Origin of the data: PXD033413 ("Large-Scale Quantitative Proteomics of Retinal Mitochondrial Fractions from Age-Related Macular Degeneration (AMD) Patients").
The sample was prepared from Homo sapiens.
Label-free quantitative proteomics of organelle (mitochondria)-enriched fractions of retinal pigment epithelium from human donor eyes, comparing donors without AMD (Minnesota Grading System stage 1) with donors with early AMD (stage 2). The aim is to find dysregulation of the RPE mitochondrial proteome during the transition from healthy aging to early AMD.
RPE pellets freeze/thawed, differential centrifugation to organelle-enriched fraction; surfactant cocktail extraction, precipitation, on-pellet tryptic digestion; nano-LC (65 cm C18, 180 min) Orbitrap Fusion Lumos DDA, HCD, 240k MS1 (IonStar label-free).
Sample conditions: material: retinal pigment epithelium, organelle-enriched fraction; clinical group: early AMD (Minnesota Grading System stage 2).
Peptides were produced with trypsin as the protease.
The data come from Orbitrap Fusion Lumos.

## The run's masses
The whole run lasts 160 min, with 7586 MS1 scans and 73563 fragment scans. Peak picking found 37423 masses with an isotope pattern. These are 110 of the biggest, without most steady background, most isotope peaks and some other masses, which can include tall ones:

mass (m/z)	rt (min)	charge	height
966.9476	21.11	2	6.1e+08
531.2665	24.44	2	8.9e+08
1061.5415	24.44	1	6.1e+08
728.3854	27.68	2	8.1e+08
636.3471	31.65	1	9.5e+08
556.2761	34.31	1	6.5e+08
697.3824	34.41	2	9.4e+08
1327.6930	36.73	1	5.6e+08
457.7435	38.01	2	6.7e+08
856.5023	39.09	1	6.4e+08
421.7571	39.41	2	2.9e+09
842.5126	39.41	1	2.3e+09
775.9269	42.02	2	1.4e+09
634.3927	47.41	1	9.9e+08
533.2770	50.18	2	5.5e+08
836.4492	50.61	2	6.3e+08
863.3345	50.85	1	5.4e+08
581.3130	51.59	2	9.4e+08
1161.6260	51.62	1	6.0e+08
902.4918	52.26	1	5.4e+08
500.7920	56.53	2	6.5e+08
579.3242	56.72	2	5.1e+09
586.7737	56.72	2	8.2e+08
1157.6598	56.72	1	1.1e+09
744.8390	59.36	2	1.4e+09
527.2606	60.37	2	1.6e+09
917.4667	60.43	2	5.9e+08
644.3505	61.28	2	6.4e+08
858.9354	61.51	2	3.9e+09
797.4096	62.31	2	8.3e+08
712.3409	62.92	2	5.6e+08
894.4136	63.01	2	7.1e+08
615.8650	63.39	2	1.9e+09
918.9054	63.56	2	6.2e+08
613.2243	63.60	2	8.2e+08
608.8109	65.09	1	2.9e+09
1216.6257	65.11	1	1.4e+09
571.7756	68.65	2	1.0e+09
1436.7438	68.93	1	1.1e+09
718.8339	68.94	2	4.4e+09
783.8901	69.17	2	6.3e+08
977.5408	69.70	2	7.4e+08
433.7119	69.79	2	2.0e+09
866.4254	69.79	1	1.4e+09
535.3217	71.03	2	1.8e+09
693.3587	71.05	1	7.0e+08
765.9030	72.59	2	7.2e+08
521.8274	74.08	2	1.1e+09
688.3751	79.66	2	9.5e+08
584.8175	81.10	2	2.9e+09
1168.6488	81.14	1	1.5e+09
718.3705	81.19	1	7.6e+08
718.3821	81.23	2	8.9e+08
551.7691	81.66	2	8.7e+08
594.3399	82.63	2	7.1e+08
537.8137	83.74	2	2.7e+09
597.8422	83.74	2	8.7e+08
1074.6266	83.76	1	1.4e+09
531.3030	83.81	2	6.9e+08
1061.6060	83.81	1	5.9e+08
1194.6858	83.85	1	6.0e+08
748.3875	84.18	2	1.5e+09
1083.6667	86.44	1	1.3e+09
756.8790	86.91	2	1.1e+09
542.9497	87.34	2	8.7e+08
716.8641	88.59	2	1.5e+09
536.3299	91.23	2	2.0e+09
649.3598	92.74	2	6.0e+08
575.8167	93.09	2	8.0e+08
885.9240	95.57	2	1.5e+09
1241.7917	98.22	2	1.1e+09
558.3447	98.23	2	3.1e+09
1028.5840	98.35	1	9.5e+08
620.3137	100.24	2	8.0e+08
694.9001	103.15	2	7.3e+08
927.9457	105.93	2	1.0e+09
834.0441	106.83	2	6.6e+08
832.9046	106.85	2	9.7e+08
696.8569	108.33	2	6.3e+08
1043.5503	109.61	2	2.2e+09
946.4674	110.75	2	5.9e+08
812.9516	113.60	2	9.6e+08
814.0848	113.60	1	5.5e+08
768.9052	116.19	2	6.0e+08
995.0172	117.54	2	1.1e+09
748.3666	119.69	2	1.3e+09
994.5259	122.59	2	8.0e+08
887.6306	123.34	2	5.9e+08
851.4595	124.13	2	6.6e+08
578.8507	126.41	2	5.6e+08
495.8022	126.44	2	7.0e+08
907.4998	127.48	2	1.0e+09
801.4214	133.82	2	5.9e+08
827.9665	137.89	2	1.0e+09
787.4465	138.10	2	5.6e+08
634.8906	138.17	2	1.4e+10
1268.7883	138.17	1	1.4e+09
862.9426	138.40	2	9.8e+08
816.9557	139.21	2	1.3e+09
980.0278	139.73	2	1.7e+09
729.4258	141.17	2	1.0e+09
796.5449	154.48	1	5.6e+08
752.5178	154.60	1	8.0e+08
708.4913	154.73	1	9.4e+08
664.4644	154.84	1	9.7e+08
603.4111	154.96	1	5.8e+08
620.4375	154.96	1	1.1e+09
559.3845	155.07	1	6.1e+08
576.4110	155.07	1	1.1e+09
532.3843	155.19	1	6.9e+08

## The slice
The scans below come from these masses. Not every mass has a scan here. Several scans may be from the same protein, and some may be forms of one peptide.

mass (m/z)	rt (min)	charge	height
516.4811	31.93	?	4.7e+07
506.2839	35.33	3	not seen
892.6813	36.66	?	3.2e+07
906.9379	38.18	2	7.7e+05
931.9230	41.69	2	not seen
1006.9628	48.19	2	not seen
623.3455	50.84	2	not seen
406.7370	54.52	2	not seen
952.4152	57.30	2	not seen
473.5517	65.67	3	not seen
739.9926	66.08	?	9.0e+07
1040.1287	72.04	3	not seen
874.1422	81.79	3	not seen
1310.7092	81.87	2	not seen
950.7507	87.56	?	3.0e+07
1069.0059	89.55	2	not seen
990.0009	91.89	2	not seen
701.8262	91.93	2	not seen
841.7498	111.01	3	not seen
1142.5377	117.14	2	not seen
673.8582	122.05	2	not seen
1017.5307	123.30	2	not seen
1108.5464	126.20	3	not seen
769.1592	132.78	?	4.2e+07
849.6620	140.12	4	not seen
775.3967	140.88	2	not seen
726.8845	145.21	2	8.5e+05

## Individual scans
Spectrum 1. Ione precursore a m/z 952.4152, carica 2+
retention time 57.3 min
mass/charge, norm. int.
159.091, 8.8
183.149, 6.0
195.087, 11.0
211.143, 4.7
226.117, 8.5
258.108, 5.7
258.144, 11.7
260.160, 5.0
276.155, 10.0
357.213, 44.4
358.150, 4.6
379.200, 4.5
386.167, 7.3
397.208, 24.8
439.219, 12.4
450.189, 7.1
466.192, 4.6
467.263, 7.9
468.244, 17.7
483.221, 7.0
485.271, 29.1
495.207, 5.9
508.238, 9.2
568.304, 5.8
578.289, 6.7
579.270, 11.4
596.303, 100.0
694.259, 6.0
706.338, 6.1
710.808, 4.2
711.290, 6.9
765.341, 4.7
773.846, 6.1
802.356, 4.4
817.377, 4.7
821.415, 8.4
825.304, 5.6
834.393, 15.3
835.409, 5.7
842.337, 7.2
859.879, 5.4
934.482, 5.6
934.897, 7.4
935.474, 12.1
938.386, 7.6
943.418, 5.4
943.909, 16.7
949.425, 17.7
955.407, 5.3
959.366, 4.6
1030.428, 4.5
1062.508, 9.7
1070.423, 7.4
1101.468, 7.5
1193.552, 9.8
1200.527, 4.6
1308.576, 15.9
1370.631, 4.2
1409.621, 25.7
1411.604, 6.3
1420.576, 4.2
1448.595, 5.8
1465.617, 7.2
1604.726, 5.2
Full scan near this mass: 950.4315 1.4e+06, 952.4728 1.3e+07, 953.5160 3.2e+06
First choice: WNGHTDMIDQD[Dehydrated]GLYEK (85%)
Explained peaks: y12 = 1409.621; y8 = 949.425; precursor-NH3^2 = 943.909; y11 = 1308.576; y7 = 834.393; y3 = 439.219; y2-H2O = 258.144; y2 = 276.155; y10 = 1193.552; y9 = 1062.508; W immonium = 159.091; b8-NH3 = 938.386; b9 = 1070.423; b13 = 1465.617; b6 = 711.290; y13^2 = 773.846; y6 = 706.338; b6-NH3 = 694.259; b4 = 495.207; b13-NH3 = 1448.595; b7-NH3 = 825.304; precursor-H2O^2 = 943.418; b8 = 955.407; y7-NH3 = 817.377; y13-NH3^2 = 765.341; b3 = 358.150; y14^2 = 802.356

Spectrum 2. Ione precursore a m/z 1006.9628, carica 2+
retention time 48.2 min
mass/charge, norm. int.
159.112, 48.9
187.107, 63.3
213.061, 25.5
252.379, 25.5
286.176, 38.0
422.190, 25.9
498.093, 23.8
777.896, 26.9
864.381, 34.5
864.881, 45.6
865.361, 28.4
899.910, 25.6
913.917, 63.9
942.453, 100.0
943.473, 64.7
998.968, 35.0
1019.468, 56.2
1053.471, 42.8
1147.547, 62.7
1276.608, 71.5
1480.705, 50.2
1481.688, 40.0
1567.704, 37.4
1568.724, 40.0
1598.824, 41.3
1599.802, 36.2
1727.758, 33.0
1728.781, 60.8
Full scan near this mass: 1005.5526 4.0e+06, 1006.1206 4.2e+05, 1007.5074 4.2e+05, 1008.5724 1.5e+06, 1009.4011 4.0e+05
First choice: SVVC[Carbamidomethyl]SGFEKEEEENLTR (90%)
Explained peaks: y10 = 1276.608; y15^2 = 913.917; b2 = 187.107; y9 = 1147.547; y8 = 1019.468; y12 = 1480.705; a2 = 159.112; y14^2 M+1 = 864.881; b3 = 286.176; y13 = 1567.704; y14^2 = 864.381; y14 = 1727.758

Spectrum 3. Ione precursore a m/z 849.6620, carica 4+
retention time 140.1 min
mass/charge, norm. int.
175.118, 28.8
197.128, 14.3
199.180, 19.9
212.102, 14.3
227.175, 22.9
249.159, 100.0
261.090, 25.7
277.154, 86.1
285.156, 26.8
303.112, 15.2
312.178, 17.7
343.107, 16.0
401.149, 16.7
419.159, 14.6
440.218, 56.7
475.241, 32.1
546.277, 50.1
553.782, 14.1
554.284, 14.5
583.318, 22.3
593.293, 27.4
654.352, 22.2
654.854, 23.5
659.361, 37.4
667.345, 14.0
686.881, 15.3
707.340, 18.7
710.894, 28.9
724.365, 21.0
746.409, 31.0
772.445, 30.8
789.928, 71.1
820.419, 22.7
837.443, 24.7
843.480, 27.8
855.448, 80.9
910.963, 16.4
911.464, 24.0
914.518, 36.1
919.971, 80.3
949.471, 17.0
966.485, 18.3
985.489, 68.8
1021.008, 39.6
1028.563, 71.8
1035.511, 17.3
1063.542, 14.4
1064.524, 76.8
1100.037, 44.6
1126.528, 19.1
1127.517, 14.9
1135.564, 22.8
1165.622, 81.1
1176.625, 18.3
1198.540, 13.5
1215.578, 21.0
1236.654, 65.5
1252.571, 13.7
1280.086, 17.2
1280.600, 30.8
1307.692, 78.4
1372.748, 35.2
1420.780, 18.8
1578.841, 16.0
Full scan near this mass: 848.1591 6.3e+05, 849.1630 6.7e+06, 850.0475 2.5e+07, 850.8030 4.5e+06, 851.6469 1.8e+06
First choice: LYYLNGIEC[Carbamidomethyl]AASAMEMSAIAAHNAALLAYHR (99%)
Explained peaks: a2 = 249.159; b2 = 277.154; y10 = 1165.622; y16^2 = 855.448; y17^2 = 919.971; y12 = 1307.692; y20^2 = 1064.524; y9 = 1028.563; y15^2 = 789.928; y18^2 = 985.489; y11 = 1236.654; b3 = 440.218; y4 = 546.277; y21^2 = 1100.037; y19^2 = 1021.008; y5 = 659.361; y8 = 914.518; y3 = 475.241; y14^2 = 746.409; y6 = 772.445; y13^2 = 710.894; y1 = 175.118; y7 = 843.480; int LNG = 285.156; int ME = 261.090; b7 = 837.443; y17-NH3^2 = 911.464; y12^2 M+1 = 654.854; int LL = 227.175; y22^2 = 1135.564; b7-NH3 = 820.419; y10^2 = 583.318; y12^2 = 654.352; y23^2 = 1215.578; b6 = 724.365; int LL-CO = 199.180; b9 = 1126.528; y13 = 1420.780; b6-NH3 = 707.340; b8 = 966.485; y2 = 312.178; y24^2 = 1280.086; b8-NH3 = 949.471; y17-H2O^2 = 910.963; y15 = 1578.841; int C[Carbamidomethyl]AA = 303.112; int SAME = 419.159; b5 = 667.345

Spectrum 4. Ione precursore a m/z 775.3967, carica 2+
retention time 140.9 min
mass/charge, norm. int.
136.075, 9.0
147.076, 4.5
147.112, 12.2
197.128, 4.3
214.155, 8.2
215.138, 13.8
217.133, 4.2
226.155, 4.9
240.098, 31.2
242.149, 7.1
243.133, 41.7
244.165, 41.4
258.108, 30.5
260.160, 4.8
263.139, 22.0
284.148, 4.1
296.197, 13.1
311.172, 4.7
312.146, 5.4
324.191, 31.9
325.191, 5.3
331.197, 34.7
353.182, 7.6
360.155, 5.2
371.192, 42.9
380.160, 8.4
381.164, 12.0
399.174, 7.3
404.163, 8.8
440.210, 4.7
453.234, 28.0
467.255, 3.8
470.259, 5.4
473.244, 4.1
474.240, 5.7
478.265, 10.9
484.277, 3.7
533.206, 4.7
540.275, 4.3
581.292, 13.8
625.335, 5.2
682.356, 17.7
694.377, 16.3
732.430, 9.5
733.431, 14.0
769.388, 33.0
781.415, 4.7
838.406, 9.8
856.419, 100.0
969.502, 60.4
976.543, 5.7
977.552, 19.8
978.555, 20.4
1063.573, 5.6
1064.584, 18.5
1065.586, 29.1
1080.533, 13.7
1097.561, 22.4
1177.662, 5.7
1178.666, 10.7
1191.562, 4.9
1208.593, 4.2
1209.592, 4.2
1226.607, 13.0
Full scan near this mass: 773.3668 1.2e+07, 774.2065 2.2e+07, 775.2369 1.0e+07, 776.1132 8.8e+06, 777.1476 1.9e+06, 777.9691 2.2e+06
First choice: [Gln->pyro-Glu]-QVIEQLSSGFFSPK (99%)
Explained peaks: y8 = 856.419; y9 = 969.502; int IEQ = 371.192; int IE = 243.133; y2 = 244.165; y3 = 331.197; y7 = 769.388; b3 = 324.191; int EQ-H2O = 240.098; int EQ = 258.108; b4 = 453.234; y10 = 1097.561; y6 = 682.356; b6 = 694.377; int IE-CO = 215.138; b5 = 581.292; y10-NH3 = 1080.533; a3 = 296.197; y11 = 1226.607; y1 = 147.112; y4 = 478.265; y8-H2O = 838.406; int QL-CO = 214.155; int IEQ-H2O = 353.182; int QL = 242.149; int VIEQ = 470.259; y5 = 625.335; y2-H2O = 226.155; b7 = 781.415; y10-H2O^2 = 540.275; y11-H2O M+1 = 1209.592; y11-H2O = 1208.593; int IEQL = 484.277

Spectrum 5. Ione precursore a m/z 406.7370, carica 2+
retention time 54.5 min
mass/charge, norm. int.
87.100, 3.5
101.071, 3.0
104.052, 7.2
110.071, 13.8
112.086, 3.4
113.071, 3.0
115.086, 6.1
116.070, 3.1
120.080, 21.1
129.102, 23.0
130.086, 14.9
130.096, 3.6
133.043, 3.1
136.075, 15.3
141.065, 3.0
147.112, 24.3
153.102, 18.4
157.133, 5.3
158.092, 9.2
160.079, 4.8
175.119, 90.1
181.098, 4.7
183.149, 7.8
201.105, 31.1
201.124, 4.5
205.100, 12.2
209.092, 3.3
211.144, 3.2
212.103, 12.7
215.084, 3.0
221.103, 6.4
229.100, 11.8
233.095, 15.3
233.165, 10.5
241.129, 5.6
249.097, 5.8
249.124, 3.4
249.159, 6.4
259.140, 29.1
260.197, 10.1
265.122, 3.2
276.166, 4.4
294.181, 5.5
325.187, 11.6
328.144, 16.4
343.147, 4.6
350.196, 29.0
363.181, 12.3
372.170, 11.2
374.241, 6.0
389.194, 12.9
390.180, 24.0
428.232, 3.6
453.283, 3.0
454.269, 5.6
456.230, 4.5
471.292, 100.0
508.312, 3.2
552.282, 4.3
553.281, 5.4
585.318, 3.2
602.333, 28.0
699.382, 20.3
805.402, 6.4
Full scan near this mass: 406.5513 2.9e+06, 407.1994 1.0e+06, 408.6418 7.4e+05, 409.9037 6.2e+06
First choice: LPMPNLK (99%)
Explained peaks: y4 = 471.292; y6^2 = 350.196; y5 = 602.333; y1 = 147.112; y1-H2O = 129.102; y6 = 699.382; y1-NH3 = 130.086; int PNL = 325.187; y2 = 260.197; a2 = 183.149; M immonium = 104.052; y3 = 374.241; y4-NH3 = 454.269; b5 = 553.281; int MPNL = 456.230; b2 = 211.144; y4-H2O = 453.283

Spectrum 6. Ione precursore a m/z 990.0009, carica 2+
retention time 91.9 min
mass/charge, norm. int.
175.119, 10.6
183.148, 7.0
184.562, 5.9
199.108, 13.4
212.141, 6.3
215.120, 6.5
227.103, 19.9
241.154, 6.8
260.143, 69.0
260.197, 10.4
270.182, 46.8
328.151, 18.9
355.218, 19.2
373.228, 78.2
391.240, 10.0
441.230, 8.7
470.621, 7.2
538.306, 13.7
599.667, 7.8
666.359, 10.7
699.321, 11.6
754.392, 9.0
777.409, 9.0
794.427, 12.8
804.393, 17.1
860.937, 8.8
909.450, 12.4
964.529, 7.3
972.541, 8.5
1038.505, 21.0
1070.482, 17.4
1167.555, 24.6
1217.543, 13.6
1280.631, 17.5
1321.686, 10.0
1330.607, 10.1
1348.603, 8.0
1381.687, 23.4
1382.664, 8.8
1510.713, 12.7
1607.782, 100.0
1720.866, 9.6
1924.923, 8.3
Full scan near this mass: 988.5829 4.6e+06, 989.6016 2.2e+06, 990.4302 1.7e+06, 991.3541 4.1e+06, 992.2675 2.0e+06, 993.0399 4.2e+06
First choice: no reliable match
Some peaks fit a peptide that may have been co-isolated: MKIPETLEEDQQFMLK, charge 2, m/z 990.49; its peaks: b2 = 260.143; y2 = 260.197; b3 = 373.228; y3 = 391.240; y4 = 538.306; y6 = 794.427; y7 = 909.450; y12 = 1510.713

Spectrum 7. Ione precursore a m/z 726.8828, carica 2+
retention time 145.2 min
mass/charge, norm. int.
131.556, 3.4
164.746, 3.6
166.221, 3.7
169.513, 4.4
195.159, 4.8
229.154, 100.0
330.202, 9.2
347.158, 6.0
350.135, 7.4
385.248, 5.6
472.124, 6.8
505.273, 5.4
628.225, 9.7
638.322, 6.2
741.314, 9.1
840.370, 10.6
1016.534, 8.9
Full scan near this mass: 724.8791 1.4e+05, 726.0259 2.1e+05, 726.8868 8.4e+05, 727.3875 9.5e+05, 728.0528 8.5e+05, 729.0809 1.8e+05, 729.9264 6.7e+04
First choice: SDFYDIVLVATPL (99%)
Explained peaks: y2 = 229.154; b7 = 840.370; b5 = 628.225; y3 = 330.202; b6 = 741.314; b3 = 350.135

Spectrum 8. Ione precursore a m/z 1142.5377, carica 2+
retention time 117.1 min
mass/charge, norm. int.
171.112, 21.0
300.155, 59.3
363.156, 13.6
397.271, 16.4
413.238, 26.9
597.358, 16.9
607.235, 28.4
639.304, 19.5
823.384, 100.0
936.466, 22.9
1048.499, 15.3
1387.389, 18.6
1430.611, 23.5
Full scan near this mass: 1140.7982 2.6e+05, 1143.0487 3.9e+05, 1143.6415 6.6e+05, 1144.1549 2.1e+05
First choice: AVEILAQEMM[Oxidation]TDLPSSFEEK (55%); or AVEILAQEM[Oxidation]MTDLPSSFEEK (35%)
Same sequence; the site is what is uncertain.
Explained peaks for the leading candidate: y7 = 823.384; b3 = 300.155; b4 = 413.238; y12 = 1430.611; y8 = 936.466; b2 = 171.112; y5 = 639.304; b6 = 597.358

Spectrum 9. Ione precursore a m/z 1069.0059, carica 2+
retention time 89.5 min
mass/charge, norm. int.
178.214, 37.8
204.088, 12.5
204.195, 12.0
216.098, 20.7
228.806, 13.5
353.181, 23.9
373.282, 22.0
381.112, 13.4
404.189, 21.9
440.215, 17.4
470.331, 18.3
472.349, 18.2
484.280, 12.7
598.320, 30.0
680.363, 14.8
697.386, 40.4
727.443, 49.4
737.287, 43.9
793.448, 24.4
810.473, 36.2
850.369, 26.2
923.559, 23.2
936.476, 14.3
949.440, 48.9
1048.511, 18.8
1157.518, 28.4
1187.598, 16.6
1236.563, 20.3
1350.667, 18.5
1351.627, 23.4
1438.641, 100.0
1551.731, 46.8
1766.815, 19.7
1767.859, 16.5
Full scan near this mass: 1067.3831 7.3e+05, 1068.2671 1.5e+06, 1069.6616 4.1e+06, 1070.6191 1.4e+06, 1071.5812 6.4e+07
First choice: ELQSQISDTSVVLSMDNS[Formyl]R (85%)
Explained peaks: y13 = 1438.641; y8 = 949.440; y14 = 1551.731; y6 = 737.287; y7 = 850.369; b3-H2O = 353.181; y12 = 1351.627; y3 = 404.189; int QS = 216.098; y16 = 1766.815; y9 = 1048.511; b4-H2O = 440.215

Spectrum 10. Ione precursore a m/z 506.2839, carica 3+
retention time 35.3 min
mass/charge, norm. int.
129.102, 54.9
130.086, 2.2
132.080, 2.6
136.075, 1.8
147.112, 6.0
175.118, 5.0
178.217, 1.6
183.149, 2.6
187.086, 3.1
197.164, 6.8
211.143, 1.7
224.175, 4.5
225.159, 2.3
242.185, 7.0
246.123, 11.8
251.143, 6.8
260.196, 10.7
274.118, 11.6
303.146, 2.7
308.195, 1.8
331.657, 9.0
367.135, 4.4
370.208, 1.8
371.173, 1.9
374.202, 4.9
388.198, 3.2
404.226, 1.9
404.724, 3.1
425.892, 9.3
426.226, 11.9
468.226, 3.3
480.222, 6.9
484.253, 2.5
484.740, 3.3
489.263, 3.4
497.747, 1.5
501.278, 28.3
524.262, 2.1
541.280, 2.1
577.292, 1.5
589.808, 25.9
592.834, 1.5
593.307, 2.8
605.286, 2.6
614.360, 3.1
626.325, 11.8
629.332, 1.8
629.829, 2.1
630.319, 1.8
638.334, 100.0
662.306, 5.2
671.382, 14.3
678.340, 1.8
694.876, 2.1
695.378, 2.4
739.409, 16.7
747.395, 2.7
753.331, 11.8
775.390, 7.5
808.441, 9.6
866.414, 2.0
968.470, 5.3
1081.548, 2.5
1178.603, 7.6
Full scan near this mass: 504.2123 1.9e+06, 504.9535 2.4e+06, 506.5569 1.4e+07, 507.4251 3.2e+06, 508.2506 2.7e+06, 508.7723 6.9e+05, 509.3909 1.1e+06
First choice: KLPPLC[Carbamidomethyl]HGLPTQR (99%)
Explained peaks: y11^2 = 638.334; y4 = 501.278; y10^2 = 589.808; y6 = 671.382; y11^3 M+1 = 426.226; y7 = 808.441; y11^3 = 425.892; y10 = 1178.603; b2 = 242.185; y4^2 = 251.143; y8 = 968.470; int PPLC[Carbamidomethyl]HG = 662.306; y1 = 175.118; b2-H2O = 224.175; y8^2 = 484.740; int PPLC[Carbamidomethyl] = 468.226; y5 = 614.360; y7^2 = 404.724; int LP-CO = 183.149; int PPLC[Carbamidomethyl]H = 605.286; y4-NH3 = 484.253; y9 = 1081.548; y12^2 M+1 = 695.378; b2-NH3 = 225.159; y9^2 = 541.280; y11-NH3^2 = 629.829; y12^2 = 694.876; int PLC[Carbamidomethyl] = 371.173; y3 = 404.226; int PLC[Carbamidomethyl]HGL = 678.340; y11-H2O^2 = 629.332; int LPP = 308.195; int LP = 211.143
Probable co-eluting peptide: SWLHNDLK, charge 2, m/z 506.76; its peaks: y1 = 147.112; y2 = 260.196; b2 = 274.118; y4 = 489.263; b4 = 524.262; y5 = 626.325; y6 = 739.409; b6 = 753.331; b7 = 866.414

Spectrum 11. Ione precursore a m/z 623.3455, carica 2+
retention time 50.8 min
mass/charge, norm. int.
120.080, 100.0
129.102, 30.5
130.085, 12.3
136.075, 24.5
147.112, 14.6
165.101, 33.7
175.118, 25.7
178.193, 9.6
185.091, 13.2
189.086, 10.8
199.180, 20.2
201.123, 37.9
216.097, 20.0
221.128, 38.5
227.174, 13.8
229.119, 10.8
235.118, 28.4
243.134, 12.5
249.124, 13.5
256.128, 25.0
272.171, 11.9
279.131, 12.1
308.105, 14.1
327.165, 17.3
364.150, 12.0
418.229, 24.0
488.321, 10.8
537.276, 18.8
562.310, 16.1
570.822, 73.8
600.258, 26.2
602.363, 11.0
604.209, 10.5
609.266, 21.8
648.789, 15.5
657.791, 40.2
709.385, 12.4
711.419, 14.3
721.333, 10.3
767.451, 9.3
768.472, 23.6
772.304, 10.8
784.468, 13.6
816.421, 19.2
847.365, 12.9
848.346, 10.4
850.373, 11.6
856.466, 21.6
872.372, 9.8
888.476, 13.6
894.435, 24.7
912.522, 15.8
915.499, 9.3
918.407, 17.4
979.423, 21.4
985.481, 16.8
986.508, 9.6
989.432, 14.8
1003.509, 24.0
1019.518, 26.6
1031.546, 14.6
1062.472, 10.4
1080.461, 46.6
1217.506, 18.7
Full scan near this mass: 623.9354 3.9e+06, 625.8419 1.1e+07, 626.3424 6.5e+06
First choice: LLYFYKPSSK (80%)
Explained peaks: F immonium = 120.080; y1-H2O = 129.102; y8 = 1019.518; Y immonium = 136.075; y4 = 418.229; a2 = 199.180; y1 = 147.112; b2 = 227.174; y6 = 709.385; y1-NH3 = 130.085

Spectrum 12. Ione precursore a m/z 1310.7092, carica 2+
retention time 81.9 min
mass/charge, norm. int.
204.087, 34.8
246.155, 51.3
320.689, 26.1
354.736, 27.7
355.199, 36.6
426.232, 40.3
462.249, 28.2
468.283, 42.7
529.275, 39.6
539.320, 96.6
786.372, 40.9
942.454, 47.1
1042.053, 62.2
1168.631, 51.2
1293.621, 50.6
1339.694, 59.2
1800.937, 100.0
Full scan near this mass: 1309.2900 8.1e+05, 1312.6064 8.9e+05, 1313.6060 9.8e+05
First choice: APVSALPLAPNHLGGGAVVLGAESHASK (90%)
Explained peaks: y19 = 1800.937; b6 = 539.320; y15 = 1339.694; b12 = 1168.631; int PVSAL = 468.283; y8 = 786.372; b5 = 426.232; y5 = 529.275; b4 = 355.199; int PNHL = 462.249

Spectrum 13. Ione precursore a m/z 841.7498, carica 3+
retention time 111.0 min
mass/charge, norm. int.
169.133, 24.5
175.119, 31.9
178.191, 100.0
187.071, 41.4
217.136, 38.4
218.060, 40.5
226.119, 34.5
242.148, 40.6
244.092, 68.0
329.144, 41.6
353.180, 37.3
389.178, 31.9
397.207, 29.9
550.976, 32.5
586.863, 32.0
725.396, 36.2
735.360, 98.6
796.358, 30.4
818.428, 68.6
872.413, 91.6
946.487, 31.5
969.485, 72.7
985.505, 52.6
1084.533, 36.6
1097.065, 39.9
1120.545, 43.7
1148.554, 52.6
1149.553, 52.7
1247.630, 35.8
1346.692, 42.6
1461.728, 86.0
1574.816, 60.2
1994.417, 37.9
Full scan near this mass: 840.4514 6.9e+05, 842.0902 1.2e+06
First choice: no reliable match

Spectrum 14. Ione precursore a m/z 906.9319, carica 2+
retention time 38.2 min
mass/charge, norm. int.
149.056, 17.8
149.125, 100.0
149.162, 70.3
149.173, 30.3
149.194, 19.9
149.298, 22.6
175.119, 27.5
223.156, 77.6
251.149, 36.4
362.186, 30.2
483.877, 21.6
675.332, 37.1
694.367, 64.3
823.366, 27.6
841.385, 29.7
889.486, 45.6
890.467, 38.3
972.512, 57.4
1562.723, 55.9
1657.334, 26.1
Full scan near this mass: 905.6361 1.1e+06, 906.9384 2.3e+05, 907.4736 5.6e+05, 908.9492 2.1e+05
First choice: HIEDTGSTPSIGENDLK (60%)
Explained peaks: a2 = 223.156; y9 = 972.512; y15 = 1562.723; y6 = 675.332; b2 = 251.149; b3-H2O = 362.186; b8 = 841.385; b8-H2O = 823.366

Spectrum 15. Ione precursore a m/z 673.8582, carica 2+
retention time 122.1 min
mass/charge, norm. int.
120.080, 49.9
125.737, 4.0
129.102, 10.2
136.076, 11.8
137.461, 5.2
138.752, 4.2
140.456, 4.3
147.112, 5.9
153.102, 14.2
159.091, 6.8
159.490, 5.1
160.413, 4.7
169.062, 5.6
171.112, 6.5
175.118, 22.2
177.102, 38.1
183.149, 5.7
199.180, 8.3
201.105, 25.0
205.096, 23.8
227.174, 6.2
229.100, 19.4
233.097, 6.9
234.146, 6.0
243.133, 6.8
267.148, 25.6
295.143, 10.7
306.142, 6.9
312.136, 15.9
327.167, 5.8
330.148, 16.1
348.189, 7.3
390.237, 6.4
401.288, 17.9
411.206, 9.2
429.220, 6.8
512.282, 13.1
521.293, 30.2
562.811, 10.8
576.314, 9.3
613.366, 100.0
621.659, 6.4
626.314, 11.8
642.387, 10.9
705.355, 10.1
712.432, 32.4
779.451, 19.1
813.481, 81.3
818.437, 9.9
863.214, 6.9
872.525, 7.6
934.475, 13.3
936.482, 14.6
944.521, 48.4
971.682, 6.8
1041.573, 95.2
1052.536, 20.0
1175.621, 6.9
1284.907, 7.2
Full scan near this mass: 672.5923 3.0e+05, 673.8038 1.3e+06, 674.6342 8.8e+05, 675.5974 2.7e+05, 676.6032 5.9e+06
First choice: GFTPMTVPDLLR (99%)
Explained peaks: y5 = 613.366; y9 = 1041.573; y7 = 813.481; F immonium = 120.080; y8 = 944.521; a2 = 177.102; y6 = 712.432; y9^2 = 521.293; int PM-CO = 201.105; b2 = 205.096; y1 = 175.118; int PM = 229.100; y3 = 401.288; int TPM = 330.148; int TPM-H2O = 312.136; y9-H2O^2 = 512.282; y10-H2O^2 = 562.811; int LL-CO = 199.180; b3 = 306.142; int LL = 227.174

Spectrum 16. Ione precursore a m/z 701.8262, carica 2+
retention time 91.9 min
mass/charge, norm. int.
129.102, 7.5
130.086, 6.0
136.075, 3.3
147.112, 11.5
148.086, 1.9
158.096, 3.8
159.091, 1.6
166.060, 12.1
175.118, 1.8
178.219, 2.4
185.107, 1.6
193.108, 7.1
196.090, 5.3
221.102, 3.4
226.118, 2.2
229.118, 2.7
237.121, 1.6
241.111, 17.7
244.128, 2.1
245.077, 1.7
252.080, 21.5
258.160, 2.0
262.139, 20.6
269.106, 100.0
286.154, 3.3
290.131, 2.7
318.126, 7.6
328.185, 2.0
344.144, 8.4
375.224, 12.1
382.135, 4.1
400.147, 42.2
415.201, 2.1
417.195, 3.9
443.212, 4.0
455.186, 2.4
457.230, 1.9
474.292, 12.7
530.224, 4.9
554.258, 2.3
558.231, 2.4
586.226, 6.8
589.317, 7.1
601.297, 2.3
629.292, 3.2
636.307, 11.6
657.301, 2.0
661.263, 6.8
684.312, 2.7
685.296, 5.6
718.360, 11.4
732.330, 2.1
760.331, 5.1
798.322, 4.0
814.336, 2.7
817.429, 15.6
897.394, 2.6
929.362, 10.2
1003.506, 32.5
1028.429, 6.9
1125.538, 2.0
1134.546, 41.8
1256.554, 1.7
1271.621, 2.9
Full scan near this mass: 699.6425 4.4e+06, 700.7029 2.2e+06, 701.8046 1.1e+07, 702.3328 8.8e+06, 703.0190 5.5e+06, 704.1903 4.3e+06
First choice: MHMWVEDVLDK (99%)
Explained peaks: b2 = 269.106; b3 = 400.147; y9 = 1134.546; y8 = 1003.506; y2 = 262.139; a2 = 241.111; y7 = 817.429; y4 = 474.292; y3 = 375.224; y10^2 = 636.307; y1 = 147.112; y6 = 718.360; b7 = 929.362; int VED = 344.144; int MW = 318.126; y1-H2O = 129.102; y5 = 589.317; b8 = 1028.429; b4 = 586.226; y1-NH3 = 130.086; b5 = 685.296; int WVED = 530.224; b3-H2O = 382.135; int VEDV = 443.212; int MWV = 417.195; y5-H2O^2 = 286.154; int VE = 229.118; b6 = 814.336; int MW-CO = 290.131; int HMW = 455.186; a4 = 558.231; y2-H2O = 244.128; a5 = 657.301; int DVL = 328.185; int EDVL = 457.230; int ED = 245.077; W immonium = 159.091

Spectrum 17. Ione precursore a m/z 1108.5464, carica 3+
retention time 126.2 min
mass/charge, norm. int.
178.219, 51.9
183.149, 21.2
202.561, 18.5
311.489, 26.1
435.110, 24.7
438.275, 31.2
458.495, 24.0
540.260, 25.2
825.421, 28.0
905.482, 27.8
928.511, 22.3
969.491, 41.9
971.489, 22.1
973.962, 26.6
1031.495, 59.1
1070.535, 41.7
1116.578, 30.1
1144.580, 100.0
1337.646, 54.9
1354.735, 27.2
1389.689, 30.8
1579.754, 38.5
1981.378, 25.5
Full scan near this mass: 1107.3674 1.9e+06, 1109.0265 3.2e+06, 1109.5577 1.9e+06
First choice: AIYHSLGMTGIPIINVNNNC[Carbamidomethyl]ATGSTALFM[Oxidation]AR (60%)
Explained peaks: b11 = 1144.580; b10 = 1031.495; y9 = 969.491; y10 = 1070.535; int PIIN = 438.275; y7 = 825.421; y9-CH4SO = 905.482; b13 = 1354.735; y4 = 540.260

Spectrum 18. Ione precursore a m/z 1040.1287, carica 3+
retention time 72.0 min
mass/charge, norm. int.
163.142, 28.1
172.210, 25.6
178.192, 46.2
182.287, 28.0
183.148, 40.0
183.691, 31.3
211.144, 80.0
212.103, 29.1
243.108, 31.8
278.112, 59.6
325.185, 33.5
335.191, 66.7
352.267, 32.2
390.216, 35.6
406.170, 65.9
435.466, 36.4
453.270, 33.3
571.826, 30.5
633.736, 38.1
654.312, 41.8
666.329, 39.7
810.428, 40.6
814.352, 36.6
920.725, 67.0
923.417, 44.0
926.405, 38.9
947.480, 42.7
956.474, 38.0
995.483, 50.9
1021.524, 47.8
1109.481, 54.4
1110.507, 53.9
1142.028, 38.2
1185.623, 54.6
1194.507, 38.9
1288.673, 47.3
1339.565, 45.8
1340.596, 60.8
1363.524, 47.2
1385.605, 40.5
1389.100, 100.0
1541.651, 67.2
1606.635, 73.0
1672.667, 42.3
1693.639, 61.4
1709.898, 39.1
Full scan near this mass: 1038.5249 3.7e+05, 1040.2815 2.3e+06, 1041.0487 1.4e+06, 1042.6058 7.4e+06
First choice: LPMPNLKDELHHSGWNTC[Carbamidomethyl]SSC[Carbamidomethyl]FGDSTK (90%)
Explained peaks: y24^2 = 1389.100; b2 = 211.144; y14 = 1606.635; y3 = 335.191; y15 = 1693.639; y23^2 = 1340.596; b11 = 1288.673; y12 = 1363.524; y6 = 654.312; a2 = 183.148; y24^3 = 926.405; y7 = 814.352; int PNL = 325.185

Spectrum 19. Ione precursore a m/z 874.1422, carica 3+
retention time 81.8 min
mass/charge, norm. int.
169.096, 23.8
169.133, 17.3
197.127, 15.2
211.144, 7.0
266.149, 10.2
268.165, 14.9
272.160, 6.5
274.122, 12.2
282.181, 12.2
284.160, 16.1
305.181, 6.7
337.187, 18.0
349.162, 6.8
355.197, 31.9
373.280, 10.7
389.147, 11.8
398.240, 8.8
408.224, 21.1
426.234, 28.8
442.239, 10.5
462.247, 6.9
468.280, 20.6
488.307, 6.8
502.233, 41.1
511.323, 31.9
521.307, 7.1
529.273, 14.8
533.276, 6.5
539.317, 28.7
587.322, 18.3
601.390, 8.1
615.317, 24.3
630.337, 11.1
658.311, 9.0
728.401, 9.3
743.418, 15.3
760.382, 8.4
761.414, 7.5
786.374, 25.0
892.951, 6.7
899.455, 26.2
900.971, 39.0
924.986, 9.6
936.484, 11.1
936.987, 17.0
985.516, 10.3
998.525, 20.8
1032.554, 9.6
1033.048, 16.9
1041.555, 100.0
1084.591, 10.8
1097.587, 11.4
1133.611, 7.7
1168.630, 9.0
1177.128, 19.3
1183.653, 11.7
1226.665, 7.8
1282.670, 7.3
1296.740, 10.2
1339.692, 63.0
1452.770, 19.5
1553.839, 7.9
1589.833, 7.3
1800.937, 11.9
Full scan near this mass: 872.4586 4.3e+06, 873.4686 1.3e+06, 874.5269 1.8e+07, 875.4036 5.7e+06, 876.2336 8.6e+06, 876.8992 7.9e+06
Same neutral mass as scan 12, in a different charge state and at about the same time. The peaks in common include scan 12's b4, b5, b6, b12, y5, y8, y15 and y19.
First choice: APVSALPLAPNHLGGGAVVLGAESHASK (99%)
Explained peaks: y22^2 = 1041.555; y15 = 1339.692; y19^2 = 900.971; a6 = 511.323; b4 = 355.197; b5 = 426.234; b6 = 539.317; y9 = 899.455; y8 = 786.374; b2 = 169.096; b5-H2O = 408.224; y10 = 998.525; int PVSAL = 468.280; y25^2 = 1177.128; b4-H2O = 337.187; int PV-CO = 169.133; y20^2 M+1 = 936.987; y22-NH3^2 = 1033.048; int PVS = 284.160; int PV = 197.127; b3 = 268.165; y5 = 529.273; int ALP = 282.181; y19 = 1800.937; y11 = 1097.587; y20^2 = 936.484; int PLAPNH = 630.337; y4 = 442.239; int PVS-H2O = 266.149; y22-H2O^2 = 1032.554; y6 = 658.311; b12 = 1168.630; a5 = 398.240; y26^2 = 1226.665; y24^2 = 1133.611; y17 = 1589.833; y14 = 1282.670; b6-H2O = 521.307; int LP = 211.144; int PNHL = 462.247; int PNH = 349.162; y3 = 305.181; int SAL = 272.160

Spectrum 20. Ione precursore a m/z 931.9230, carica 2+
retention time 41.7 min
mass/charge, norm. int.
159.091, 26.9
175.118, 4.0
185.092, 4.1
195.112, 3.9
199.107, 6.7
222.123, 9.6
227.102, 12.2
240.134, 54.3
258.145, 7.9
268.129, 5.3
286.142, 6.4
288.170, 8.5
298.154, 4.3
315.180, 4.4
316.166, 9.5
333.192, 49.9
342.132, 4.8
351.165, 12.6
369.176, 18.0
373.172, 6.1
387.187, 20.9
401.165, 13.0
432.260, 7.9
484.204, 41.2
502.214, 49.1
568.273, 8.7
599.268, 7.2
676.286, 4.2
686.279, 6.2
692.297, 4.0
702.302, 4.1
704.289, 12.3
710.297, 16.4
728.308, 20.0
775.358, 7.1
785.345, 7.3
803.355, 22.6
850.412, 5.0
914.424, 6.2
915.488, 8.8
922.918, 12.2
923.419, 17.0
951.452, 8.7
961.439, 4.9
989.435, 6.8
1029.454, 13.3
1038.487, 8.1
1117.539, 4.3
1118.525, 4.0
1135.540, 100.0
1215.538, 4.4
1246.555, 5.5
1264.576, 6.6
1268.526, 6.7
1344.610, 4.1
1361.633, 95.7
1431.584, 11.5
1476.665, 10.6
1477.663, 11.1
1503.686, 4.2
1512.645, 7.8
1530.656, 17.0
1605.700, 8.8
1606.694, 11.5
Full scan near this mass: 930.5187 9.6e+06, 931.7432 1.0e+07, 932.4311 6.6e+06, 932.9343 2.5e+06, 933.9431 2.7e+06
First choice: EKEDPEPSTD[Dehydrated]GTYVWK (60%); or EKEDPEPSTDGT[Dehydrated]YVWK (25%)
Same sequence; the site is what is uncertain.
Explained peaks for the leading candidate: y10 = 1135.540; y12 = 1361.633; b2-H2O = 240.134; y2 = 333.192; b4 = 502.214; b4-H2O = 484.204; W immonium = 159.091; y14^2 = 803.355; b3 = 387.187; b6 = 728.308; b3-H2O = 369.176; b14 = 1530.656; precursor-NH3^2 = 923.419; b6-H2O = 710.297; precursor-H2O^2 = 922.918; int PE = 227.102; b13 = 1431.584; y14 M+1 = 1606.694; y13 M+1 = 1477.663; y13 = 1476.665; y2-NH3 = 316.166; y14 = 1605.700; y10^2 = 568.273; y8 = 951.452; y9 = 1038.487; y3 = 432.260; b2 = 258.145; b14-H2O = 1512.645; b5 = 599.268; int PE-CO = 199.107; b12 = 1268.526; y11 = 1264.576; int PST = 286.142; int KED = 373.172; int PST-H2O = 268.129; y7 = 850.412; int EDP = 342.132; y2-H2O = 315.180; y10-H2O = 1117.539; y12-NH3 = 1344.610; int PS = 185.092

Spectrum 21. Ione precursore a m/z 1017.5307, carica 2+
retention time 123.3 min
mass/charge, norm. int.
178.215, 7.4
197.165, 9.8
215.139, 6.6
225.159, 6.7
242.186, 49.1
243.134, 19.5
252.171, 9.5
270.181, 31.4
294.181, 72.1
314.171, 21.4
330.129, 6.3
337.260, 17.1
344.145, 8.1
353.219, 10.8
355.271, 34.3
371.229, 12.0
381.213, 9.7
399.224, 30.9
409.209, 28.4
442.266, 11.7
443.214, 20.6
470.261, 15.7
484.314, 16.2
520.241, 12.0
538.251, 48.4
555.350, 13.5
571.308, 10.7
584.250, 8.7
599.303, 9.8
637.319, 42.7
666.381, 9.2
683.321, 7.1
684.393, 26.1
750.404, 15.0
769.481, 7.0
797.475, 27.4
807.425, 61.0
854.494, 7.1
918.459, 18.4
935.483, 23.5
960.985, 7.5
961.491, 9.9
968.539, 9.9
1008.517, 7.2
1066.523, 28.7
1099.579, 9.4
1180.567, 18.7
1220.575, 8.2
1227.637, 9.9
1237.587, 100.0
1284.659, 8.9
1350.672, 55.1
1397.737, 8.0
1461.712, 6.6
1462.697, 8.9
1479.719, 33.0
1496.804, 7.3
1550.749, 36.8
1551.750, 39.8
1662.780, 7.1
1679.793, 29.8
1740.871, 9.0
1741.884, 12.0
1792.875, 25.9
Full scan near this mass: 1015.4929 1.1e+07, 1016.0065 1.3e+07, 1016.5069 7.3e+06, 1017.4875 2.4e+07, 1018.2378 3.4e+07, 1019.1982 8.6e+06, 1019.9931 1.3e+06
First choice: LKLEAELGNMQGLVEDFK (99%)
Explained peaks: y11 = 1237.587; y2 = 294.181; y7 = 807.425; y12 = 1350.672; b2 = 242.186; y4 = 538.251; y5 = 637.319; y14 M+1 = 1551.750; y14 = 1550.749; b3 = 355.271; y13 = 1479.719; int GLV = 270.181; int GLVE = 399.224; y15 = 1679.793; y9 = 1066.523; y3 = 409.209; b7 = 797.475; b6 = 684.393; y16 = 1792.875; y8 = 935.483; int LEA = 314.171; int LEAE = 443.214; int LE = 243.134; y10 = 1180.567; y8-NH3 = 918.459; b3-H2O = 337.260; b4 = 484.314; y6 = 750.404; b5 = 555.350; y4-H2O = 520.241; int KLE = 371.229; b16 M+1 = 1741.884; int KLEA = 442.266; int KLE-H2O = 353.219; b9 = 968.539; y17^2 M+1 = 961.491; b11 = 1227.637; b10 = 1099.579; b6-H2O = 666.381; b16 = 1740.871; b12 = 1284.659; y13-NH3 = 1462.697; int VED = 344.145; b13 = 1397.737; y17^2 = 960.985; b14 = 1496.804; precursor-H2O^2 = 1008.517; b8 = 854.494; y15-NH3 = 1662.780; a7 = 769.481; b2-NH3 = 225.159; y13-H2O = 1461.712; int LE-CO = 215.139; int EAE = 330.129

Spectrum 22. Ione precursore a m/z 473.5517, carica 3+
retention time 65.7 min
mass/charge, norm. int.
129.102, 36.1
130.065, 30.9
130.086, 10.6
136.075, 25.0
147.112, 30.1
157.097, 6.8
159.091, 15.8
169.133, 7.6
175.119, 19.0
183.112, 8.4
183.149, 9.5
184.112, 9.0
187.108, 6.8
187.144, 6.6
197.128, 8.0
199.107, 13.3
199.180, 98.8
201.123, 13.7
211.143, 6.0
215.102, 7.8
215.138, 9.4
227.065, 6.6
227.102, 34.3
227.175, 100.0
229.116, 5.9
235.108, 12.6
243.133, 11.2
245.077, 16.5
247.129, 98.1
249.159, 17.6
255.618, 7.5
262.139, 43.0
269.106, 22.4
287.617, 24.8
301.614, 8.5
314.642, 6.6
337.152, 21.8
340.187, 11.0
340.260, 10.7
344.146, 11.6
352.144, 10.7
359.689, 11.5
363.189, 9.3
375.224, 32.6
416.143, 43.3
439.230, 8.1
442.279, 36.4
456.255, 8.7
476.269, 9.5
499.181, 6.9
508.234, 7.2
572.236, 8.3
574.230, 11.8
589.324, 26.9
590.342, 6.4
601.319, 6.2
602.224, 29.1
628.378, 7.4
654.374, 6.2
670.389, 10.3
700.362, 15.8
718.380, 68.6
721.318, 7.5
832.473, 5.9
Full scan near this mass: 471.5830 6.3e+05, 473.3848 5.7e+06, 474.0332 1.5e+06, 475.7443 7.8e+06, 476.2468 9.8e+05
Compared with scan 16, the neutral mass is about 16.00 Da heavier. Shared peaks include that scan's b2, y1, y2, y3 and y5. Shifted by that mass: that scan's b3 to 416.143, b4 to 602.224.
First choice: MHM[Oxidation]WVEDVLDK (98%)
Explained peaks: b3 = 416.143; y2 = 262.139; y1-H2O = 129.102; y3 = 375.224; y1 = 147.112; b4 = 602.224; y5 = 589.324; b2 = 269.106; W immonium = 159.091; a4 = 574.230; int VED = 344.146; y6^2 = 359.689; b3-CH4SO = 352.144; y1-NH3 = 130.086; b4^2 = 301.614

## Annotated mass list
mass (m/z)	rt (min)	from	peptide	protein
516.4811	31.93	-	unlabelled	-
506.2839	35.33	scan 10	KLPPLC[Carbamidomethyl]HGLPTQR	TMX2
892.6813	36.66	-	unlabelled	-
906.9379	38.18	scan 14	HIEDTGSTPSIGENDLK (uncertain)	RICTOR, if the peptide is right
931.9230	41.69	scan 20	EKEDPEPSTD[Dehydrated]GTYVWK (uncertain)	PCYOX1, if the peptide is right
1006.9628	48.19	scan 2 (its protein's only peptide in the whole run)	SVVC[Carbamidomethyl]SGFEKEEEENLTR	CMC4 (rests on one peptide)
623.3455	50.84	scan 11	LLYFYKPSSK (uncertain)	RICTOR, if the peptide is right
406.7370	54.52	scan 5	LPMPNLK	SELENBP1
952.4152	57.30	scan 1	WNGHTDMIDQD[Dehydrated]GLYEK	PCYOX1
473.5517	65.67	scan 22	MHM[Oxidation]WVEDVLDK	PCYOX1
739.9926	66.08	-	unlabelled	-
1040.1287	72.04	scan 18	LPMPNLKDELHHSGWNTC[Carbamidomethyl]SSC[Carbamidomethyl]FGDSTK	SELENBP1
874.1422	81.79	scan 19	APVSALPLAPNHLGGGAVVLGAESHASK	STX5
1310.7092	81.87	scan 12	APVSALPLAPNHLGGGAVVLGAESHASK	STX5
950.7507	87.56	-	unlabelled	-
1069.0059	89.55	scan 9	ELQSQISDTSVVLSMDNS[Formyl]R	KRT8 (or a close relative)
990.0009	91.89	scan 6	unlabelled	-
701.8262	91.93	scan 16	MHMWVEDVLDK	PCYOX1
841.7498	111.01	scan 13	unlabelled	-
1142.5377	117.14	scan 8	AVEILAQEMM[Oxidation]TDLPSSFEEK (site uncertain)	SCP2
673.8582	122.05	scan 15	GFTPMTVPDLLR	SARS2
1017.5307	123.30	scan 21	LKLEAELGNMQGLVEDFK	KRT8 (or a close relative)
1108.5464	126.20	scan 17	AIYHSLGMTGIPIINVNNNC[Carbamidomethyl]ATGSTALFM[Oxidation]AR (uncertain)	SCP2, if the peptide is right
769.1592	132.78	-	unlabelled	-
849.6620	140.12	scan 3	LYYLNGIEC[Carbamidomethyl]AASAMEMSAIAAHNAALLAYHR	PCYOX1
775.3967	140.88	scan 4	[Gln->pyro-Glu]-QVIEQLSSGFFSPK	PYGM
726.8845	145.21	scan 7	SDFYDIVLVATPL	PCYOX1

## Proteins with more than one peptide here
- Scans 1, 3, 7, 16 and 22: 4 peptides of Prenylcysteine oxidase 1 (PCYOX1, Q9UHG3). These scans cover residues 152-162, 305-317 and 454-500 of its 505 residues. Scan 20 may belong here too.
- Scans 5 and 18: 2 peptides of Methanethiol oxidase (SELENBP1, Q13228). These scans cover residues 63-89 of its 472 residues.
- Scans 9 and 21: 2 peptides of Keratin, type II cytoskeletal 8 (KRT8, P05787). These scans cover residues 159-176 and 234-252 of its 483 residues. 1 of the peptides could also come from a close relative.